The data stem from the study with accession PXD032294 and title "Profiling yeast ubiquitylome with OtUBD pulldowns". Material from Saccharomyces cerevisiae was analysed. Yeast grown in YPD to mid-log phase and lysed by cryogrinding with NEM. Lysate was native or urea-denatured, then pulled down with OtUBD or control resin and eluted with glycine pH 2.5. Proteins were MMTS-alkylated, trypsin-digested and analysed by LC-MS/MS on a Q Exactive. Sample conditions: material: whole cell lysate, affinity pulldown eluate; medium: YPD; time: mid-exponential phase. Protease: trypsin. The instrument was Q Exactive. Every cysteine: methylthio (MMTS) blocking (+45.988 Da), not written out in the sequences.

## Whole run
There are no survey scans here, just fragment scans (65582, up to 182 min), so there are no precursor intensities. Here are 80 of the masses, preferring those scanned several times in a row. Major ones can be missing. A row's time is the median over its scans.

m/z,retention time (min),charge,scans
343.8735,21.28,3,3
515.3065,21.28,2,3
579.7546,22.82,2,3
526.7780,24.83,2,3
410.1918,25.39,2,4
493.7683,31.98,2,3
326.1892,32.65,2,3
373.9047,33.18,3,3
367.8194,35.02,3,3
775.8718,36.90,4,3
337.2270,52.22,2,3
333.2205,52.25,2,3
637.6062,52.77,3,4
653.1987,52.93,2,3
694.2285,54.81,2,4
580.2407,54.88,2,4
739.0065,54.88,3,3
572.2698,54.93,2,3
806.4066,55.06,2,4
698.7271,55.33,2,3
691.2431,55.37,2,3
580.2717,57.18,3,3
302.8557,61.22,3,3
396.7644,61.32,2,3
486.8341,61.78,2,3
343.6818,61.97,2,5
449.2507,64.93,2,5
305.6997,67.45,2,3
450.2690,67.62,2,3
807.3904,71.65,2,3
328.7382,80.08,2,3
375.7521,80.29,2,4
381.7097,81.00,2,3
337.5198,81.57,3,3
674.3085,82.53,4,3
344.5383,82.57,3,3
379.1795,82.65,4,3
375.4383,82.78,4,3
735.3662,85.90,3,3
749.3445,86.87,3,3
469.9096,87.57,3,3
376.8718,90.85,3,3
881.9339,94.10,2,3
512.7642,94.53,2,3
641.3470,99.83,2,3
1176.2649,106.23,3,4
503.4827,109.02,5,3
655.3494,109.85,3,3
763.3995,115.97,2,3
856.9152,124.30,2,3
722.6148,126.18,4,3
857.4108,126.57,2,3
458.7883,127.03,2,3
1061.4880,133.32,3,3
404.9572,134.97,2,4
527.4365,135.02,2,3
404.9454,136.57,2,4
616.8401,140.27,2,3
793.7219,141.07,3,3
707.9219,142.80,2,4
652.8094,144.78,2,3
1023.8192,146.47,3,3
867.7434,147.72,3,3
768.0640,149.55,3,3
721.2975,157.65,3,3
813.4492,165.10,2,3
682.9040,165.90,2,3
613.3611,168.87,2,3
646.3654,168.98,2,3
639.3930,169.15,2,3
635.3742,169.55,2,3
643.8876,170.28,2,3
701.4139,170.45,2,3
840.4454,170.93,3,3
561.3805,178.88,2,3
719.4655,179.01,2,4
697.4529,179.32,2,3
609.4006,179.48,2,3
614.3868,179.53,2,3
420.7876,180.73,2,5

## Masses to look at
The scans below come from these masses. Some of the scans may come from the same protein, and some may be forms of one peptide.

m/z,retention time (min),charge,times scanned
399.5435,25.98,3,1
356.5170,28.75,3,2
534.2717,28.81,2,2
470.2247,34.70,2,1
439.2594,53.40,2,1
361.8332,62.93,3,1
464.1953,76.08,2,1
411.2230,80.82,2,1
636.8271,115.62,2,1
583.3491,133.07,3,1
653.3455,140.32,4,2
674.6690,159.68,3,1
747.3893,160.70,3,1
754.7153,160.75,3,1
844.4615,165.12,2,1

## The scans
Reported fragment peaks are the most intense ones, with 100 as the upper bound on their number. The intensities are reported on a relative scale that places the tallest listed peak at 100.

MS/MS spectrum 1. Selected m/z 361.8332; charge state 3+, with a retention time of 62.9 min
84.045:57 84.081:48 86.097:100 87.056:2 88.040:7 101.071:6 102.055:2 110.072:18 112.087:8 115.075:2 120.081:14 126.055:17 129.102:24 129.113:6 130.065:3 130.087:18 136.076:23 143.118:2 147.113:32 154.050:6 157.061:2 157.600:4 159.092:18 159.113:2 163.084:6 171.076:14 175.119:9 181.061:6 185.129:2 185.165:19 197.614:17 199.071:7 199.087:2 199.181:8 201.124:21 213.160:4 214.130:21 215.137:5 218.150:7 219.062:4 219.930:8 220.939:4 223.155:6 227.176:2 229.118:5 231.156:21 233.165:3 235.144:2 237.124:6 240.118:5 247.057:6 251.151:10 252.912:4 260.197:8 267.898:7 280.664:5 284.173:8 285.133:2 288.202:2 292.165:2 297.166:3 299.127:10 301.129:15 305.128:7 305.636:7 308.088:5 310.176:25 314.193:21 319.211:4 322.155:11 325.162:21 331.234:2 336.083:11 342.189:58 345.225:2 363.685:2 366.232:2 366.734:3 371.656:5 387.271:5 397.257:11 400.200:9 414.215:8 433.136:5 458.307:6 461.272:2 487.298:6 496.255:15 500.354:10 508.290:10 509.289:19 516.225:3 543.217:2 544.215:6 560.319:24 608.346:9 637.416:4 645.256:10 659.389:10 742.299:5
Annotation:
147.113: y1 +K
310.176: y2 +Y
496.255: y3 +W
645.256: y4 +C
742.299: y5 +P
371.656: y5 2+
214.130: b2 +RG
342.189: b3 +Q
129.102: y1-H2O
130.087: y1-NH3
292.165: y2-H2O
240.118: y3-NH3 2+
325.162: b3-NH3
163.084: b3-NH3 2+
129.113: a1
314.193: a3
433.136: int PCW
84.045: Q-NH3 immonium
84.081: K-NH3 immonium
101.071: Q immonium
112.087: R-NH3 immonium
136.076: Y immonium
159.092: W immonium
Best candidate: RGQPCWYK (0.99)
Protein: Farnesyl pyrophosphate synthase (ERG20, P08524)

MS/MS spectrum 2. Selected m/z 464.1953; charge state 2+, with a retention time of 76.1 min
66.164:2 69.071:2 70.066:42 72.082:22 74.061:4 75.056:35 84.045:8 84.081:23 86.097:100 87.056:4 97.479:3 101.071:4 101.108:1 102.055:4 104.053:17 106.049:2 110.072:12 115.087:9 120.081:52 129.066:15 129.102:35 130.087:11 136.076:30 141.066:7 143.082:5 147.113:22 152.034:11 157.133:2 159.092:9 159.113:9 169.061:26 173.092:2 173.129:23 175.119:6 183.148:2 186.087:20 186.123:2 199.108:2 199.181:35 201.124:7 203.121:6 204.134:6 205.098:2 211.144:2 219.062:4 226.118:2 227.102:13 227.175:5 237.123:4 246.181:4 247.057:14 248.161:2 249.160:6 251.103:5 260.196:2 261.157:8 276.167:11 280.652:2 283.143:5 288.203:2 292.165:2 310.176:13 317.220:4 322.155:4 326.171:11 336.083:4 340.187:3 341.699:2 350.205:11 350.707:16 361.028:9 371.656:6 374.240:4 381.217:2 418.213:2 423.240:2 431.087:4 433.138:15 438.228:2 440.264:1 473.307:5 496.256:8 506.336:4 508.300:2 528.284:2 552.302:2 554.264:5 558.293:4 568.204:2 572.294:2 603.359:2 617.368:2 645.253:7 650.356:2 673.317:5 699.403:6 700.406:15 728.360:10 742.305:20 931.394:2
Against scan 1, the neutral mass is about 156.10 Da lighter. Shared peaks include that scan's y1, y2, y3, y4, y5 and y5 2+. Shifted by that mass: that scan's b3 to 186.087 (b2 here).
Annotation:
147.113: y1 +K
310.176: y2 +Y
496.256: y3 +W
645.253: y4 +C
742.305: y5 +P
371.656: y5 2+
186.087: b2 +GQ
283.143: b3 +P
129.102: y1-H2O
130.087: y1-NH3
292.165: y2-H2O
169.061: b2-NH3
433.138: int PCW
70.066: P immonium
84.045: Q-NH3 immonium
84.081: K-NH3 immonium
101.071: Q immonium
101.108: K immonium
136.076: Y immonium
159.092: W immonium
Best candidate: GQPCWYK (0.99)
Protein: Farnesyl pyrophosphate synthase (ERG20, P08524)

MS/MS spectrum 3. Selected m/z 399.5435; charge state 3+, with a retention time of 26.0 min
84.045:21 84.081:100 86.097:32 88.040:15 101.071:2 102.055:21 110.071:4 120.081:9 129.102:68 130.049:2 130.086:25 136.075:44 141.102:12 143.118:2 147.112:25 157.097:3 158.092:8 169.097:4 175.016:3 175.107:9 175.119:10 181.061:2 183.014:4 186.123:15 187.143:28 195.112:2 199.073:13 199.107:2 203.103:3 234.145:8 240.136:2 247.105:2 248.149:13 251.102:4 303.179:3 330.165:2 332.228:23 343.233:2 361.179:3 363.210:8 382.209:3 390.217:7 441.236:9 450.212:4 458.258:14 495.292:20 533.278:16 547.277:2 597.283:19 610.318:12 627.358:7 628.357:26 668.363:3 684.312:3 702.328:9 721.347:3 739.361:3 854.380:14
Annotation:
147.112: y1 +K
332.228: y3 +GK
495.292: y4 +Y
248.149: y4 2+
610.318: y5 +N[+0.9840]
739.361: y6 +E
854.380: y7 +D
343.233: b3 +KTL
458.258: b4 +D
702.328: b6 +EN[+0.9840]
129.102: y1-H2O
130.086: y1-NH3
721.347: y6-H2O
361.179: y6-H2O 2+
441.236: b4-NH3
684.312: b6-H2O
330.165: int TLD
84.045: E-H2O immonium
84.081: K-NH3 immonium
86.097: L/I immonium
88.040: D immonium
102.055: E immonium
136.075: Y immonium
Best candidate: KTLDEN[+0.9840]YGKK (0.99)
Protein: Farnesyl pyrophosphate synthase (ERG20, P08524)

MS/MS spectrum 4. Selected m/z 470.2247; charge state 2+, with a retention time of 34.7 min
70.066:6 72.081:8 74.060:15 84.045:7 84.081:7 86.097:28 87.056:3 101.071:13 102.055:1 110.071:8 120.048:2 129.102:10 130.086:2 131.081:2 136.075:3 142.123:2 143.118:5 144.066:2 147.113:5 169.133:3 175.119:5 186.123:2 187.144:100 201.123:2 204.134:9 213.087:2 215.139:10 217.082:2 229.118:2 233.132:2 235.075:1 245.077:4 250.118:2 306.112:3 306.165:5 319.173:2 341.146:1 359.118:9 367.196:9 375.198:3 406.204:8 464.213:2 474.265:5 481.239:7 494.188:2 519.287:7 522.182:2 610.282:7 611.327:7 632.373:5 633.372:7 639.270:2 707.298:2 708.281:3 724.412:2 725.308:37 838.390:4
Annotation:
147.113: y1 +K
204.134: y2 +G
367.196: y3 +Y
481.239: y4 +N
610.282: y5 +E
725.308: y6 +D
838.390: y7 +L
215.139: b2 +TL
129.102: y1-H2O
130.086: y1-NH3
186.123: y2-H2O
464.213: y4-NH3
707.298: y6-H2O
708.281: y6-NH3
74.060: a1
187.144: a2
201.123: int LD-CO
229.118: int LD
245.077: int DE
359.118: int DEN
522.182: int DENY
84.045: E-H2O immonium
84.081: K-NH3 immonium
86.097: L/I immonium
87.056: N immonium
102.055: E immonium
136.075: Y immonium
Best candidate: TLDENYGK (0.99)
Protein: Farnesyl pyrophosphate synthase (ERG20, P08524)
Probably mixed in: DTIHVAER/2 at m/z 470.75, with y1 175.119, b2 217.082, y3 375.198, y4 474.265, y5 611.327, y6 724.412

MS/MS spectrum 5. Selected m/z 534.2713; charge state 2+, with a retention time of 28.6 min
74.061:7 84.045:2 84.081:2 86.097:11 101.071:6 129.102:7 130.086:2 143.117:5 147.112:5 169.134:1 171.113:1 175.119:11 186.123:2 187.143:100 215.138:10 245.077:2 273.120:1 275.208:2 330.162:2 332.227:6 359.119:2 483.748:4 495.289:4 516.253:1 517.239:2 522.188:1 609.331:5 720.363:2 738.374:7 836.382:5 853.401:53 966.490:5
Relative to scan 4, the neutral mass is about 128.09 Da heavier. Shared peaks include that scan's b2 and y1. Moved by the same mass: scan 4's y2 to 332.227 (y3 here), y3 to 495.289 (y4 here), y4 to 609.331 (y5 here), y5 to 738.374 (y6 here), y6 to 853.401 (y7 here).
Annotation:
147.112: y1 +K
275.208: y2 +K
332.227: y3 +G
495.289: y4 +Y
609.331: y5 +N
738.374: y6 +E
853.401: y7 +D
966.490: y8 +L
483.748: y8 2+
215.138: b2 +TL
330.162: b3 +D
129.102: y1-H2O
130.086: y1-NH3
720.363: y6-H2O
836.382: y7-NH3
74.061: a1
187.143: a2
186.123: int GK
245.077: int DE
359.119: int DEN
84.045: E-H2O immonium
84.081: K-NH3 immonium
86.097: L/I immonium
Best candidate: TLDENYGKK (0.99)
Protein: Farnesyl pyrophosphate synthase (ERG20, P08524)

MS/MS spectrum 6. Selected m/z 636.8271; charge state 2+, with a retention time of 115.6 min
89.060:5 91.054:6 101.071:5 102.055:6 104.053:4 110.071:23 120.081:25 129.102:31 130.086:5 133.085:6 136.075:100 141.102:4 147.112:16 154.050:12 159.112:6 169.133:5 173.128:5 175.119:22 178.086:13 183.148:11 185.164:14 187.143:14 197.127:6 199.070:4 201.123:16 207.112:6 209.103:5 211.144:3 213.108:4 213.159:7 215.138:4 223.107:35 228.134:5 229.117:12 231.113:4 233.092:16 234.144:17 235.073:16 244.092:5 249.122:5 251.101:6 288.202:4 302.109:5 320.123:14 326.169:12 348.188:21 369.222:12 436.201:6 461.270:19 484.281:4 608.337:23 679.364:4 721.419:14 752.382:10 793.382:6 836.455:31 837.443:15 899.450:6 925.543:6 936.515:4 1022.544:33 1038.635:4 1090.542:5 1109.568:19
Annotation:
147.112: y1 +K
234.144: y2 +S
348.188: y4 +GG
461.270: y5 +L
608.337: y6 +F
721.419: y7 +L
836.455: y8 +D
1022.544: y10 +SV
1109.568: y11 +S
251.101: b2 +YS
129.102: y1-H2O
130.086: y1-NH3
233.092: b2-H2O
320.123: b3-H2O
223.107: a2
201.123: int DL-CO
228.134: int LGG
229.117: int DL
120.081: F immonium
136.075: Y immonium
Best candidate: YSSVDLFLGGSK (0.99)
Protein: Glutamate--cysteine ligase (GSH1, P32477)

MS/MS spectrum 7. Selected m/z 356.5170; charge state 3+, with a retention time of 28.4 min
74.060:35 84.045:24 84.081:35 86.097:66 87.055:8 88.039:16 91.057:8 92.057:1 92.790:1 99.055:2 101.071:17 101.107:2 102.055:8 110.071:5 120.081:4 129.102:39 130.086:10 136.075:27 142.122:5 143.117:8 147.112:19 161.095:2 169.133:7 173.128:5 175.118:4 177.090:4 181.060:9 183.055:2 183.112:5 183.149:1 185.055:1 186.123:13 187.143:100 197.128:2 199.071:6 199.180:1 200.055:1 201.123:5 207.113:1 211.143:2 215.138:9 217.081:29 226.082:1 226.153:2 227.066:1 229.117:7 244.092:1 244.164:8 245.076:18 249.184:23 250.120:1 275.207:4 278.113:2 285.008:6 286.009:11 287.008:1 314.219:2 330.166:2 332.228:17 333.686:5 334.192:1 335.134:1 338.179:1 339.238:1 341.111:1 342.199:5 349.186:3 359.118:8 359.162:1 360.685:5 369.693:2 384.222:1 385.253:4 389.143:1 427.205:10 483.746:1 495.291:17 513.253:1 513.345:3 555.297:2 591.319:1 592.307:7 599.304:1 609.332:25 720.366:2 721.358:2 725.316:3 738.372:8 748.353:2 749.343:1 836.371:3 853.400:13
Same neutral mass as scan 5, at another charge and at about the same time. Recurring here: that scan's y1, y2, y3, y4, y5, y6, y7 and y8 2+.
Annotation:
147.112: y1 +K
74.060: y1 2+
275.207: y2 +K
332.228: y3 +G
495.291: y4 +Y
609.332: y5 +N
738.372: y6 +E
369.693: y6 2+
853.400: y7 +D
427.205: y7 2+
483.746: y8 2+ +L
215.138: b2 +TL
330.166: b3 +D
129.102: y1-H2O
130.086: y1-NH3
314.219: y3-H2O
592.307: y5-NH3
720.366: y6-H2O
360.685: y6-H2O 2+
836.371: y7-NH3
197.128: b2-H2O
187.143: a2
186.123: int GK
201.123: int LD-CO
217.081: int DE-CO
226.082: int EN-H2O
227.066: int DE-H2O
229.117: int LD
244.092: int EN
245.076: int DE
250.120: int NY-CO
278.113: int NY
335.134: int NYG
349.186: int YGK
359.118: int DEN
84.045: E-H2O immonium
84.081: K-NH3 immonium
86.097: L/I immonium
87.055: N immonium
88.039: D immonium
101.107: K immonium
102.055: E immonium
136.075: Y immonium
Best candidate: TLDENYGKK (0.99)
Protein: Farnesyl pyrophosphate synthase (ERG20, P08524)

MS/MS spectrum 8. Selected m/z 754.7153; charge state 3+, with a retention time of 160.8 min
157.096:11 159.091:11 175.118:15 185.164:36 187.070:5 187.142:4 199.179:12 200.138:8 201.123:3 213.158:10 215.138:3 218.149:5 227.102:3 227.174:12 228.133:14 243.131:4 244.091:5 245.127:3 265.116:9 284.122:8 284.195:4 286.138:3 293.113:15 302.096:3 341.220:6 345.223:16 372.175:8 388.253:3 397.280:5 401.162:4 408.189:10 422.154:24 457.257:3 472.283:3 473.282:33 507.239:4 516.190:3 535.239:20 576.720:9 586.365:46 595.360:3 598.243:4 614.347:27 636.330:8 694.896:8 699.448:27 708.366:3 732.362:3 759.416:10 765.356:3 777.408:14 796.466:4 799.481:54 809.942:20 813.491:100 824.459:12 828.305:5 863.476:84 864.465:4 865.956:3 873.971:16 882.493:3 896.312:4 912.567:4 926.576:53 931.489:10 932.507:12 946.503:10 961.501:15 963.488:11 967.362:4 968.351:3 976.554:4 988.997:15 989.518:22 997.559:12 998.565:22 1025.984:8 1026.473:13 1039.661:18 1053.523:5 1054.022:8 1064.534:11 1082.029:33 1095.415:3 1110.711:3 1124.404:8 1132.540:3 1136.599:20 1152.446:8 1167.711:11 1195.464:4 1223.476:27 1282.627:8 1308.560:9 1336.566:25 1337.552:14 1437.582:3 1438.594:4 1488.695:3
Annotation:
175.118: y1 +R
345.223: y3 +GL
473.282: y4 +Q
586.365: y5 +I
699.448: y6 +L
813.491: y7 +N
926.576: y8 +I
1039.661: y9 +L
1110.711: y10 +A
1167.711: y11 +G
759.416: y14 2+ +E[+21.9819]AQ
809.942: y15 2+ +T
873.971: y16 2+ +Q
931.489: y17 2+ +D
988.997: y18 2+ +D
1053.523: y19 2+ +E
1082.029: y20 2+ +G
157.096: b2 +VG
286.138: b3 +E
401.162: b4 +D
516.190: b5 +D
896.312: b8 +QTE[+21.9819]
967.362: b9 +A
1095.415: b10 +Q
1152.446: b11 +G
1223.476: b12 +A
1336.566: b13 +L
796.466: y7-NH3
1308.560: a13
187.070: int GE
199.179: int LI-CO
200.138: int IN-CO
227.174: int LI
228.133: int IN
244.091: int DQ
302.096: int GED
1054.022: y19 2+ M+1
Best candidate: VGEDDQTEAQGALINLIQGLR plus a sodium ion in place of a proton (+21.982 Da), site not determined (0.90)
Protein: Sec sixty-one protein homolog (SSH1, P38353)

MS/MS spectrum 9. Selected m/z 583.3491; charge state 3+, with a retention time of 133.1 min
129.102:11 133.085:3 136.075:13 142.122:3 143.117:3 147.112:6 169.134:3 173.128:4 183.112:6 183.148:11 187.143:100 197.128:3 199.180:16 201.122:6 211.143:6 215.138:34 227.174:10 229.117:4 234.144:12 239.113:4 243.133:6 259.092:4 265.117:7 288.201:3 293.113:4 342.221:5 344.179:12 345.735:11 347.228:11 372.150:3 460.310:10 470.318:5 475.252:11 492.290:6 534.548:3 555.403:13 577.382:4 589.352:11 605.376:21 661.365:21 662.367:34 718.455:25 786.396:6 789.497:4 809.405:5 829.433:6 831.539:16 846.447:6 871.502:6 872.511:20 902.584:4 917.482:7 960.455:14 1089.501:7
Annotation:
147.112: y1 +K
234.144: y2 +S
347.228: y3 +L
460.310: y4 +I
589.352: y5 +E
846.447: y7 +QE
917.482: y8 +A
227.174: b2 +LL
492.290: b4 +QH
605.376: b5 +L
718.455: b6 +L
831.539: b7 +L
902.584: b8 +A
129.102: y1-H2O
829.433: y7-NH3
199.180: a2
577.382: a5
Best candidate: LLQHLLLAQEEILSK (0.99)
Protein: Mitochondrial inner membrane i-AAA protease supercomplex subunit MGR3 (MGR3, Q04472)

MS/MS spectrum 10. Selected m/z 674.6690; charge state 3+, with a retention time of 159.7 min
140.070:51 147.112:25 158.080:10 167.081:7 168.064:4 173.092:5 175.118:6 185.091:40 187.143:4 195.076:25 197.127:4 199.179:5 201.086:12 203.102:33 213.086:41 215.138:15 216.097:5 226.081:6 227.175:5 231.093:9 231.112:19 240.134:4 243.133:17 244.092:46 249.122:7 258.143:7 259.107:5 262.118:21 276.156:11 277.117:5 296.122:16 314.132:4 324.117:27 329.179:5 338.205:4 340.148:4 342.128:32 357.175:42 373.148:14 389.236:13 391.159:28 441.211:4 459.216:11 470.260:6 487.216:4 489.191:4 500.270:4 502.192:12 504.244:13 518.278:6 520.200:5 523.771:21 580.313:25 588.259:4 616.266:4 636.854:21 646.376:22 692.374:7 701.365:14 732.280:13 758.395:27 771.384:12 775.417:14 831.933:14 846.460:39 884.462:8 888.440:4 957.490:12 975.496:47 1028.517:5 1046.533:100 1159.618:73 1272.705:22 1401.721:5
Annotation:
147.112: y1 +K
276.156: y2 +E
389.236: y3 +L
518.278: y4 +E
646.376: y5 +K
775.417: y6 +E
846.460: y7 +A
975.496: y8 +E
1046.533: y9 +A
523.771: y9 2+
1159.618: y10 +L
580.313: y10 2+
1272.705: y11 +L
636.854: y11 2+
701.365: y12 2+ +E
758.395: y13 2+ +N
831.933: y14 2+ +F
231.093: b2 +ET
258.143: y2-H2O
500.270: y4-H2O
957.490: y8-H2O
1028.517: y9-H2O
692.374: y12-H2O 2+
213.086: b2-H2O
342.128: b3-H2O
489.191: b4-H2O
732.280: b6-H2O
203.102: a2
173.092: int AE-CO
199.179: int LL-CO
201.086: int AE
215.138: int EL-CO
216.097: int NE-CO
226.081: int NE-H2O
227.175: int LL
243.133: int EL
244.092: int NE
249.122: int EF-CO
259.107: int EF-H2O
262.118: int FN
277.117: int EF
329.179: int AEK
357.175: int NEL
373.148: int EFN-H2O
391.159: int EFN
470.260: int NELL
504.244: int FNEL
520.200: int EFNE
Best candidate: ETEFNELLAEAEKELEK (0.99)
Protein: Mitochondrial inner membrane i-AAA protease supercomplex subunit MGR3 (MGR3, Q04472)

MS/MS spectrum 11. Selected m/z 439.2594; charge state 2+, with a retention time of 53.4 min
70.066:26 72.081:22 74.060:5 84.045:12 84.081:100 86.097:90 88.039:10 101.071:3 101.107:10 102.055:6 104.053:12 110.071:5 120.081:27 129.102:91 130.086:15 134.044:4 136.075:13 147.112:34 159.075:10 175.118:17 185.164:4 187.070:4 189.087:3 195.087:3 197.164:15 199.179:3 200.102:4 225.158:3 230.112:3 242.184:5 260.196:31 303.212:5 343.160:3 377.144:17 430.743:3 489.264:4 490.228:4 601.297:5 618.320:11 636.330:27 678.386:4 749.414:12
Annotation:
147.112: y1 +K
260.196: y2 +L
489.264: y4 +ND
636.330: y5 +F
749.414: y6 +I
242.184: b2 +KI
618.320: b5 +FND
129.102: y1-H2O
130.086: y1-NH3
225.158: b2-NH3
601.297: b5-NH3
101.107: a1
430.743: prec-NH3 2+
343.160: int NDL
377.144: int FND
490.228: int IFND
84.081: K-NH3 immonium
86.097: L/I immonium
88.039: D immonium
120.081: F immonium
Best candidate: KIFNDLK (0.99)
Protein: Farnesyl pyrophosphate synthase (ERG20, P08524)

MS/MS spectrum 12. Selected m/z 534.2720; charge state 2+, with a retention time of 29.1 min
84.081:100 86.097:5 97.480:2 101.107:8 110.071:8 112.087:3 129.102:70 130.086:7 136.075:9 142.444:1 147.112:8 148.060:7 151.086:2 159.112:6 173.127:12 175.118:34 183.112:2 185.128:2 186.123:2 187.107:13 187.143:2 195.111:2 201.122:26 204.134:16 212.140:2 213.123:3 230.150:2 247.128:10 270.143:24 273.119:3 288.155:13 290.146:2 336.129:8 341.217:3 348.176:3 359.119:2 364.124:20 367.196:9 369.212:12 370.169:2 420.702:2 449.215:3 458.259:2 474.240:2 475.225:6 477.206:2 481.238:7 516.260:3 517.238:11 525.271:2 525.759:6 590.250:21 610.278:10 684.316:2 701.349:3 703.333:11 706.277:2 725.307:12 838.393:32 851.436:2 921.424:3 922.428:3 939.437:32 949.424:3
Relative to scan 4, the neutral mass is about 128.09 Da heavier. Recurring here: scan 4's y1, y2, y3, y4, y5, y6 and y7.
Annotation:
147.112: y1 +K
204.134: y2 +G
367.196: y3 +Y
481.238: y4 +N
610.278: y5 +E
725.307: y6 +D
838.393: y7 +L
939.437: y8 +T
230.150: b2 +KT
458.259: b4 +LD
701.349: b6 +EN
921.424: b8 +YG
129.102: y1-H2O
130.086: y1-NH3
186.123: y2-H2O
187.107: y2-NH3
212.140: b2-H2O
213.123: b2-NH3
684.316: b6-NH3
101.107: a1
525.271: prec-H2O 2+
525.759: prec-NH3 2+
359.119: int DEN
84.081: K-NH3 immonium
86.097: L/I immonium
136.075: Y immonium
922.428: b8 M+1
Best candidate: KTLDENYGK (0.99)
Protein: Farnesyl pyrophosphate synthase (ERG20, P08524)

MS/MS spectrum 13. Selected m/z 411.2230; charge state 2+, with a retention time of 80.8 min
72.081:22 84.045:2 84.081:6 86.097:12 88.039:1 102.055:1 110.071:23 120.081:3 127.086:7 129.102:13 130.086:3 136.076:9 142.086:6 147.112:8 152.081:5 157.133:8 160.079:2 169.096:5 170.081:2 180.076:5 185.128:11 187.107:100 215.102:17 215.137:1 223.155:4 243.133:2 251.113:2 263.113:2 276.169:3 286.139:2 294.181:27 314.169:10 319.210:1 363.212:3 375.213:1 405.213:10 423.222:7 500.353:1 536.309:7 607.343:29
Annotation:
147.112: y1 +K
294.181: y2 +F
423.222: y3 +E
536.309: y4 +L
607.343: y5 +A
215.102: b2 +DV
286.139: b3 +A
129.102: y1-H2O
130.086: y1-NH3
276.169: y2-H2O
405.213: y3-H2O
88.039: a1
187.107: a2
157.133: int AL-CO
185.128: int AL
215.137: int LE-CO
243.133: int LE
314.169: int ALE
72.081: V immonium
84.045: E-H2O immonium
84.081: K-NH3 immonium
86.097: L/I immonium
102.055: E immonium
120.081: F immonium
Best candidate: DVALEFK (0.99)
Protein: Sec sixty-one protein homolog (SSH1, P38353)

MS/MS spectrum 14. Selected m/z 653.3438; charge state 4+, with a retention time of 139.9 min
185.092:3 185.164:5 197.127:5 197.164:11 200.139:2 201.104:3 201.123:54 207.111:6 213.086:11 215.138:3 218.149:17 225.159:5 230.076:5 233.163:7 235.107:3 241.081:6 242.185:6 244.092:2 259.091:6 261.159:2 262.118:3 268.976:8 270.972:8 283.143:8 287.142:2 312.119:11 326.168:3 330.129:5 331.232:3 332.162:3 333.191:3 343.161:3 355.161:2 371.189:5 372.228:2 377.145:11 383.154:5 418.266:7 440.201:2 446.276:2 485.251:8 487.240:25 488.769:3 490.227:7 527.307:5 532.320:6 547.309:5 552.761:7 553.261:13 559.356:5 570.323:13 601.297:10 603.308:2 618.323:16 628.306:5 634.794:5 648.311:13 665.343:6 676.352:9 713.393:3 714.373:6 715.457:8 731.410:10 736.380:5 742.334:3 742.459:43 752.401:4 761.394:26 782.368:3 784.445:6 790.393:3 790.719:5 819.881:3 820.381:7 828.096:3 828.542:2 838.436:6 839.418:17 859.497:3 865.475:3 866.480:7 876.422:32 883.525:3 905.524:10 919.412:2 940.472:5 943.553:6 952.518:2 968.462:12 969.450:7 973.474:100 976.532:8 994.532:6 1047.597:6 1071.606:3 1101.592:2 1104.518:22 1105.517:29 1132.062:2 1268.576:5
Annotation:
218.149: y2 +AK
331.232: y3 +I
418.266: y4 +S
547.309: y5 +E
676.352: y6 +E
839.418: y7 +Y
968.462: y8 +E
1105.517: y9 +H
553.261: y9 2+
1268.576: y10 +Y
634.794: y10 2+
819.881: y13 2+ +EQL
876.422: y14 2+ +I
940.472: y15 2+ +K
790.393: y19 3+
828.096: y20 3+ +I
242.185: b2 +KI
618.323: b5 +FND
731.410: b6 +L
859.497: b7 +K
200.139: y2-H2O
201.123: y2-NH3
225.159: b2-NH3
372.228: b3-NH3
601.297: b5-NH3
713.393: b6-H2O
714.373: b6-NH3
1132.062: b18-NH3 2+
343.161: int NDL
371.189: int IEQ
377.145: int FND
490.227: int IFND
Best candidate: KIFNDLKIEQLYHEYEESIAK (0.99)
Protein: Farnesyl pyrophosphate synthase (ERG20, P08524)

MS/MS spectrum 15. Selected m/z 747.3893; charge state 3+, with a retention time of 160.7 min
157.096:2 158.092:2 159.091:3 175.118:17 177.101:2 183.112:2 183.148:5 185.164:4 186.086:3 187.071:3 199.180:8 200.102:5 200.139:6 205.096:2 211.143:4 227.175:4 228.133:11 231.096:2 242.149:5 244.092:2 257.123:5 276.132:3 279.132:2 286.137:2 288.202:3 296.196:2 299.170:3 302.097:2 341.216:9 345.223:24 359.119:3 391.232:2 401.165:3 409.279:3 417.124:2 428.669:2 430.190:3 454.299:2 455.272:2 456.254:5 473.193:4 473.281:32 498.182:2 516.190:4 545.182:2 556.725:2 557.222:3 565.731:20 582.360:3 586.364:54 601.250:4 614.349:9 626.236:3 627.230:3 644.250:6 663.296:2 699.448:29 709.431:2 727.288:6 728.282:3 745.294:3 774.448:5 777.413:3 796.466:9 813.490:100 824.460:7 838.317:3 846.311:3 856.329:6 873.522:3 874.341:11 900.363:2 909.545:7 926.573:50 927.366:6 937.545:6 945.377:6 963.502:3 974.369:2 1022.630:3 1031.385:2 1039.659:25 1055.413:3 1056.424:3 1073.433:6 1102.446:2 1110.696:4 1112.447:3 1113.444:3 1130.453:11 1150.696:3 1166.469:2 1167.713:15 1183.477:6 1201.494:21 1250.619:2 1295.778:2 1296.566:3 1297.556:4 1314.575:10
Against scan 8, the neutral mass is about 21.98 Da lighter. The peaks in common include that scan's y4, y5, y6, y7, y8, y9, y10 and y11. Shifted by that mass: that scan's b8 to 874.341, b9 to 945.377, b10 to 1073.433, b11 to 1130.453, b12 to 1201.494.
Annotation:
175.118: y1 +R
288.202: y2 +L
345.223: y3 +G
473.281: y4 +Q
586.364: y5 +I
699.448: y6 +L
813.490: y7 +N
926.573: y8 +I
1039.659: y9 +L
1110.696: y10 +A
1167.713: y11 +G
1295.778: y12 +Q
157.096: b2 +VG
286.137: b3 +E
401.165: b4 +D
516.190: b5 +D
644.250: b6 +Q
745.294: b7 +T
874.341: b8 +E
945.377: b9 +A
1073.433: b10 +Q
1130.453: b11 +G
1201.494: b12 +A
1314.575: b13 +L
158.092: y1-NH3
455.272: y4-H2O
456.254: y4-NH3
796.466: y7-NH3
909.545: y8-NH3
1022.630: y9-NH3
1150.696: y11-NH3
498.182: b5-H2O
626.236: b6-H2O
727.288: b7-H2O
856.329: b8-H2O
927.366: b9-H2O
1055.413: b10-H2O
1112.447: b11-H2O
1183.477: b12-H2O
1296.566: b13-H2O
1297.556: b13-NH3
186.086: int QG
187.071: int GE
199.180: int LI-CO
200.102: int AQ
200.139: int IN-CO
227.175: int LI
228.133: int IN
231.096: int TE
242.149: int IQ
244.092: int DQ
257.123: int AQG
299.170: int IQG
302.097: int GED
341.216: int LIN
359.119: int DDQ
417.124: int GEDD
430.190: int QTEA
454.299: int LINL
1056.424: b10-H2O M+1
1113.444: b11-H2O M+1
Best candidate: VGEDDQTEAQGALINLIQGLR (0.99)
Protein: Sec sixty-one protein homolog (SSH1, P38353)

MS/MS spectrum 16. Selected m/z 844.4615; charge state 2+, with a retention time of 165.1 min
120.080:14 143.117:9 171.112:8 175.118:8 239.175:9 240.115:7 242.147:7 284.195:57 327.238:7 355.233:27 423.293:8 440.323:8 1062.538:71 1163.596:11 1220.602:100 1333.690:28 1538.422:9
Annotation:
175.118: y1 +R
1062.538: y8
1163.596: y9 +T
1220.602: y10 +G
1333.690: y11 +L
171.112: b2 +GL
284.195: b3 +L
355.233: b4 +A
143.117: a2
327.238: a4
120.080: F immonium
Best candidate: GLLALGTPLQWFESR (0.99)
Protein: Glutamate--cysteine ligase (GSH1, P32477)

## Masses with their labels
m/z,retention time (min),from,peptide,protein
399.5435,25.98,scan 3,KTLDEN[+0.9840]YGKK,ERG20
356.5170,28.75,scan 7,TLDENYGKK,ERG20
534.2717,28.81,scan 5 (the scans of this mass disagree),TLDENYGKK,ERG20
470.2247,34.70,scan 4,TLDENYGK,ERG20
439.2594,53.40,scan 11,KIFNDLK,ERG20
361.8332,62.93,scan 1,RGQPCWYK,ERG20
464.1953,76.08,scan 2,GQPCWYK,ERG20
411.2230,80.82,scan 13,DVALEFK,SSH1
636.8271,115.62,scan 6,YSSVDLFLGGSK,GSH1
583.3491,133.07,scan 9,LLQHLLLAQEEILSK,MGR3
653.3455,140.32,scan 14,KIFNDLKIEQLYHEYEESIAK,ERG20
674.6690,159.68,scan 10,ETEFNELLAEAEKELEK,MGR3
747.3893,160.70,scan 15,VGEDDQTEAQGALINLIQGLR,SSH1
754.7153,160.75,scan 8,"VGEDDQTEAQGALINLIQGLR and a sodium ion in place of a proton (+21.982 Da), position not fixed by the fragments",SSH1
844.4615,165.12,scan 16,GLLALGTPLQWFESR,GSH1

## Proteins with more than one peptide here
- Scans 1, 2, 3, 4, 5, 7, 11, 12 and 14: 8 peptides of Farnesyl pyrophosphate synthase (ERG20, P08524). These scans cover residues 110-117, 281-290 and 300-320 of its 352 residues.
- Scans 6 and 16: 2 peptides of Glutamate--cysteine ligase (GSH1, P32477). These scans cover residues 2-16 and 362-373 of its 678 residues.
- Scans 8, 13 and 15: 2 peptides of Sec sixty-one protein homolog (SSH1, P38353). These scans cover residues 205-225 and 395-401 of its 490 residues.
- Scans 9 and 10: 2 peptides of Mitochondrial inner membrane i-AAA protease supercomplex subunit MGR3 (MGR3, Q04472). These scans cover residues 227-241 and 472-488 of its 501 residues.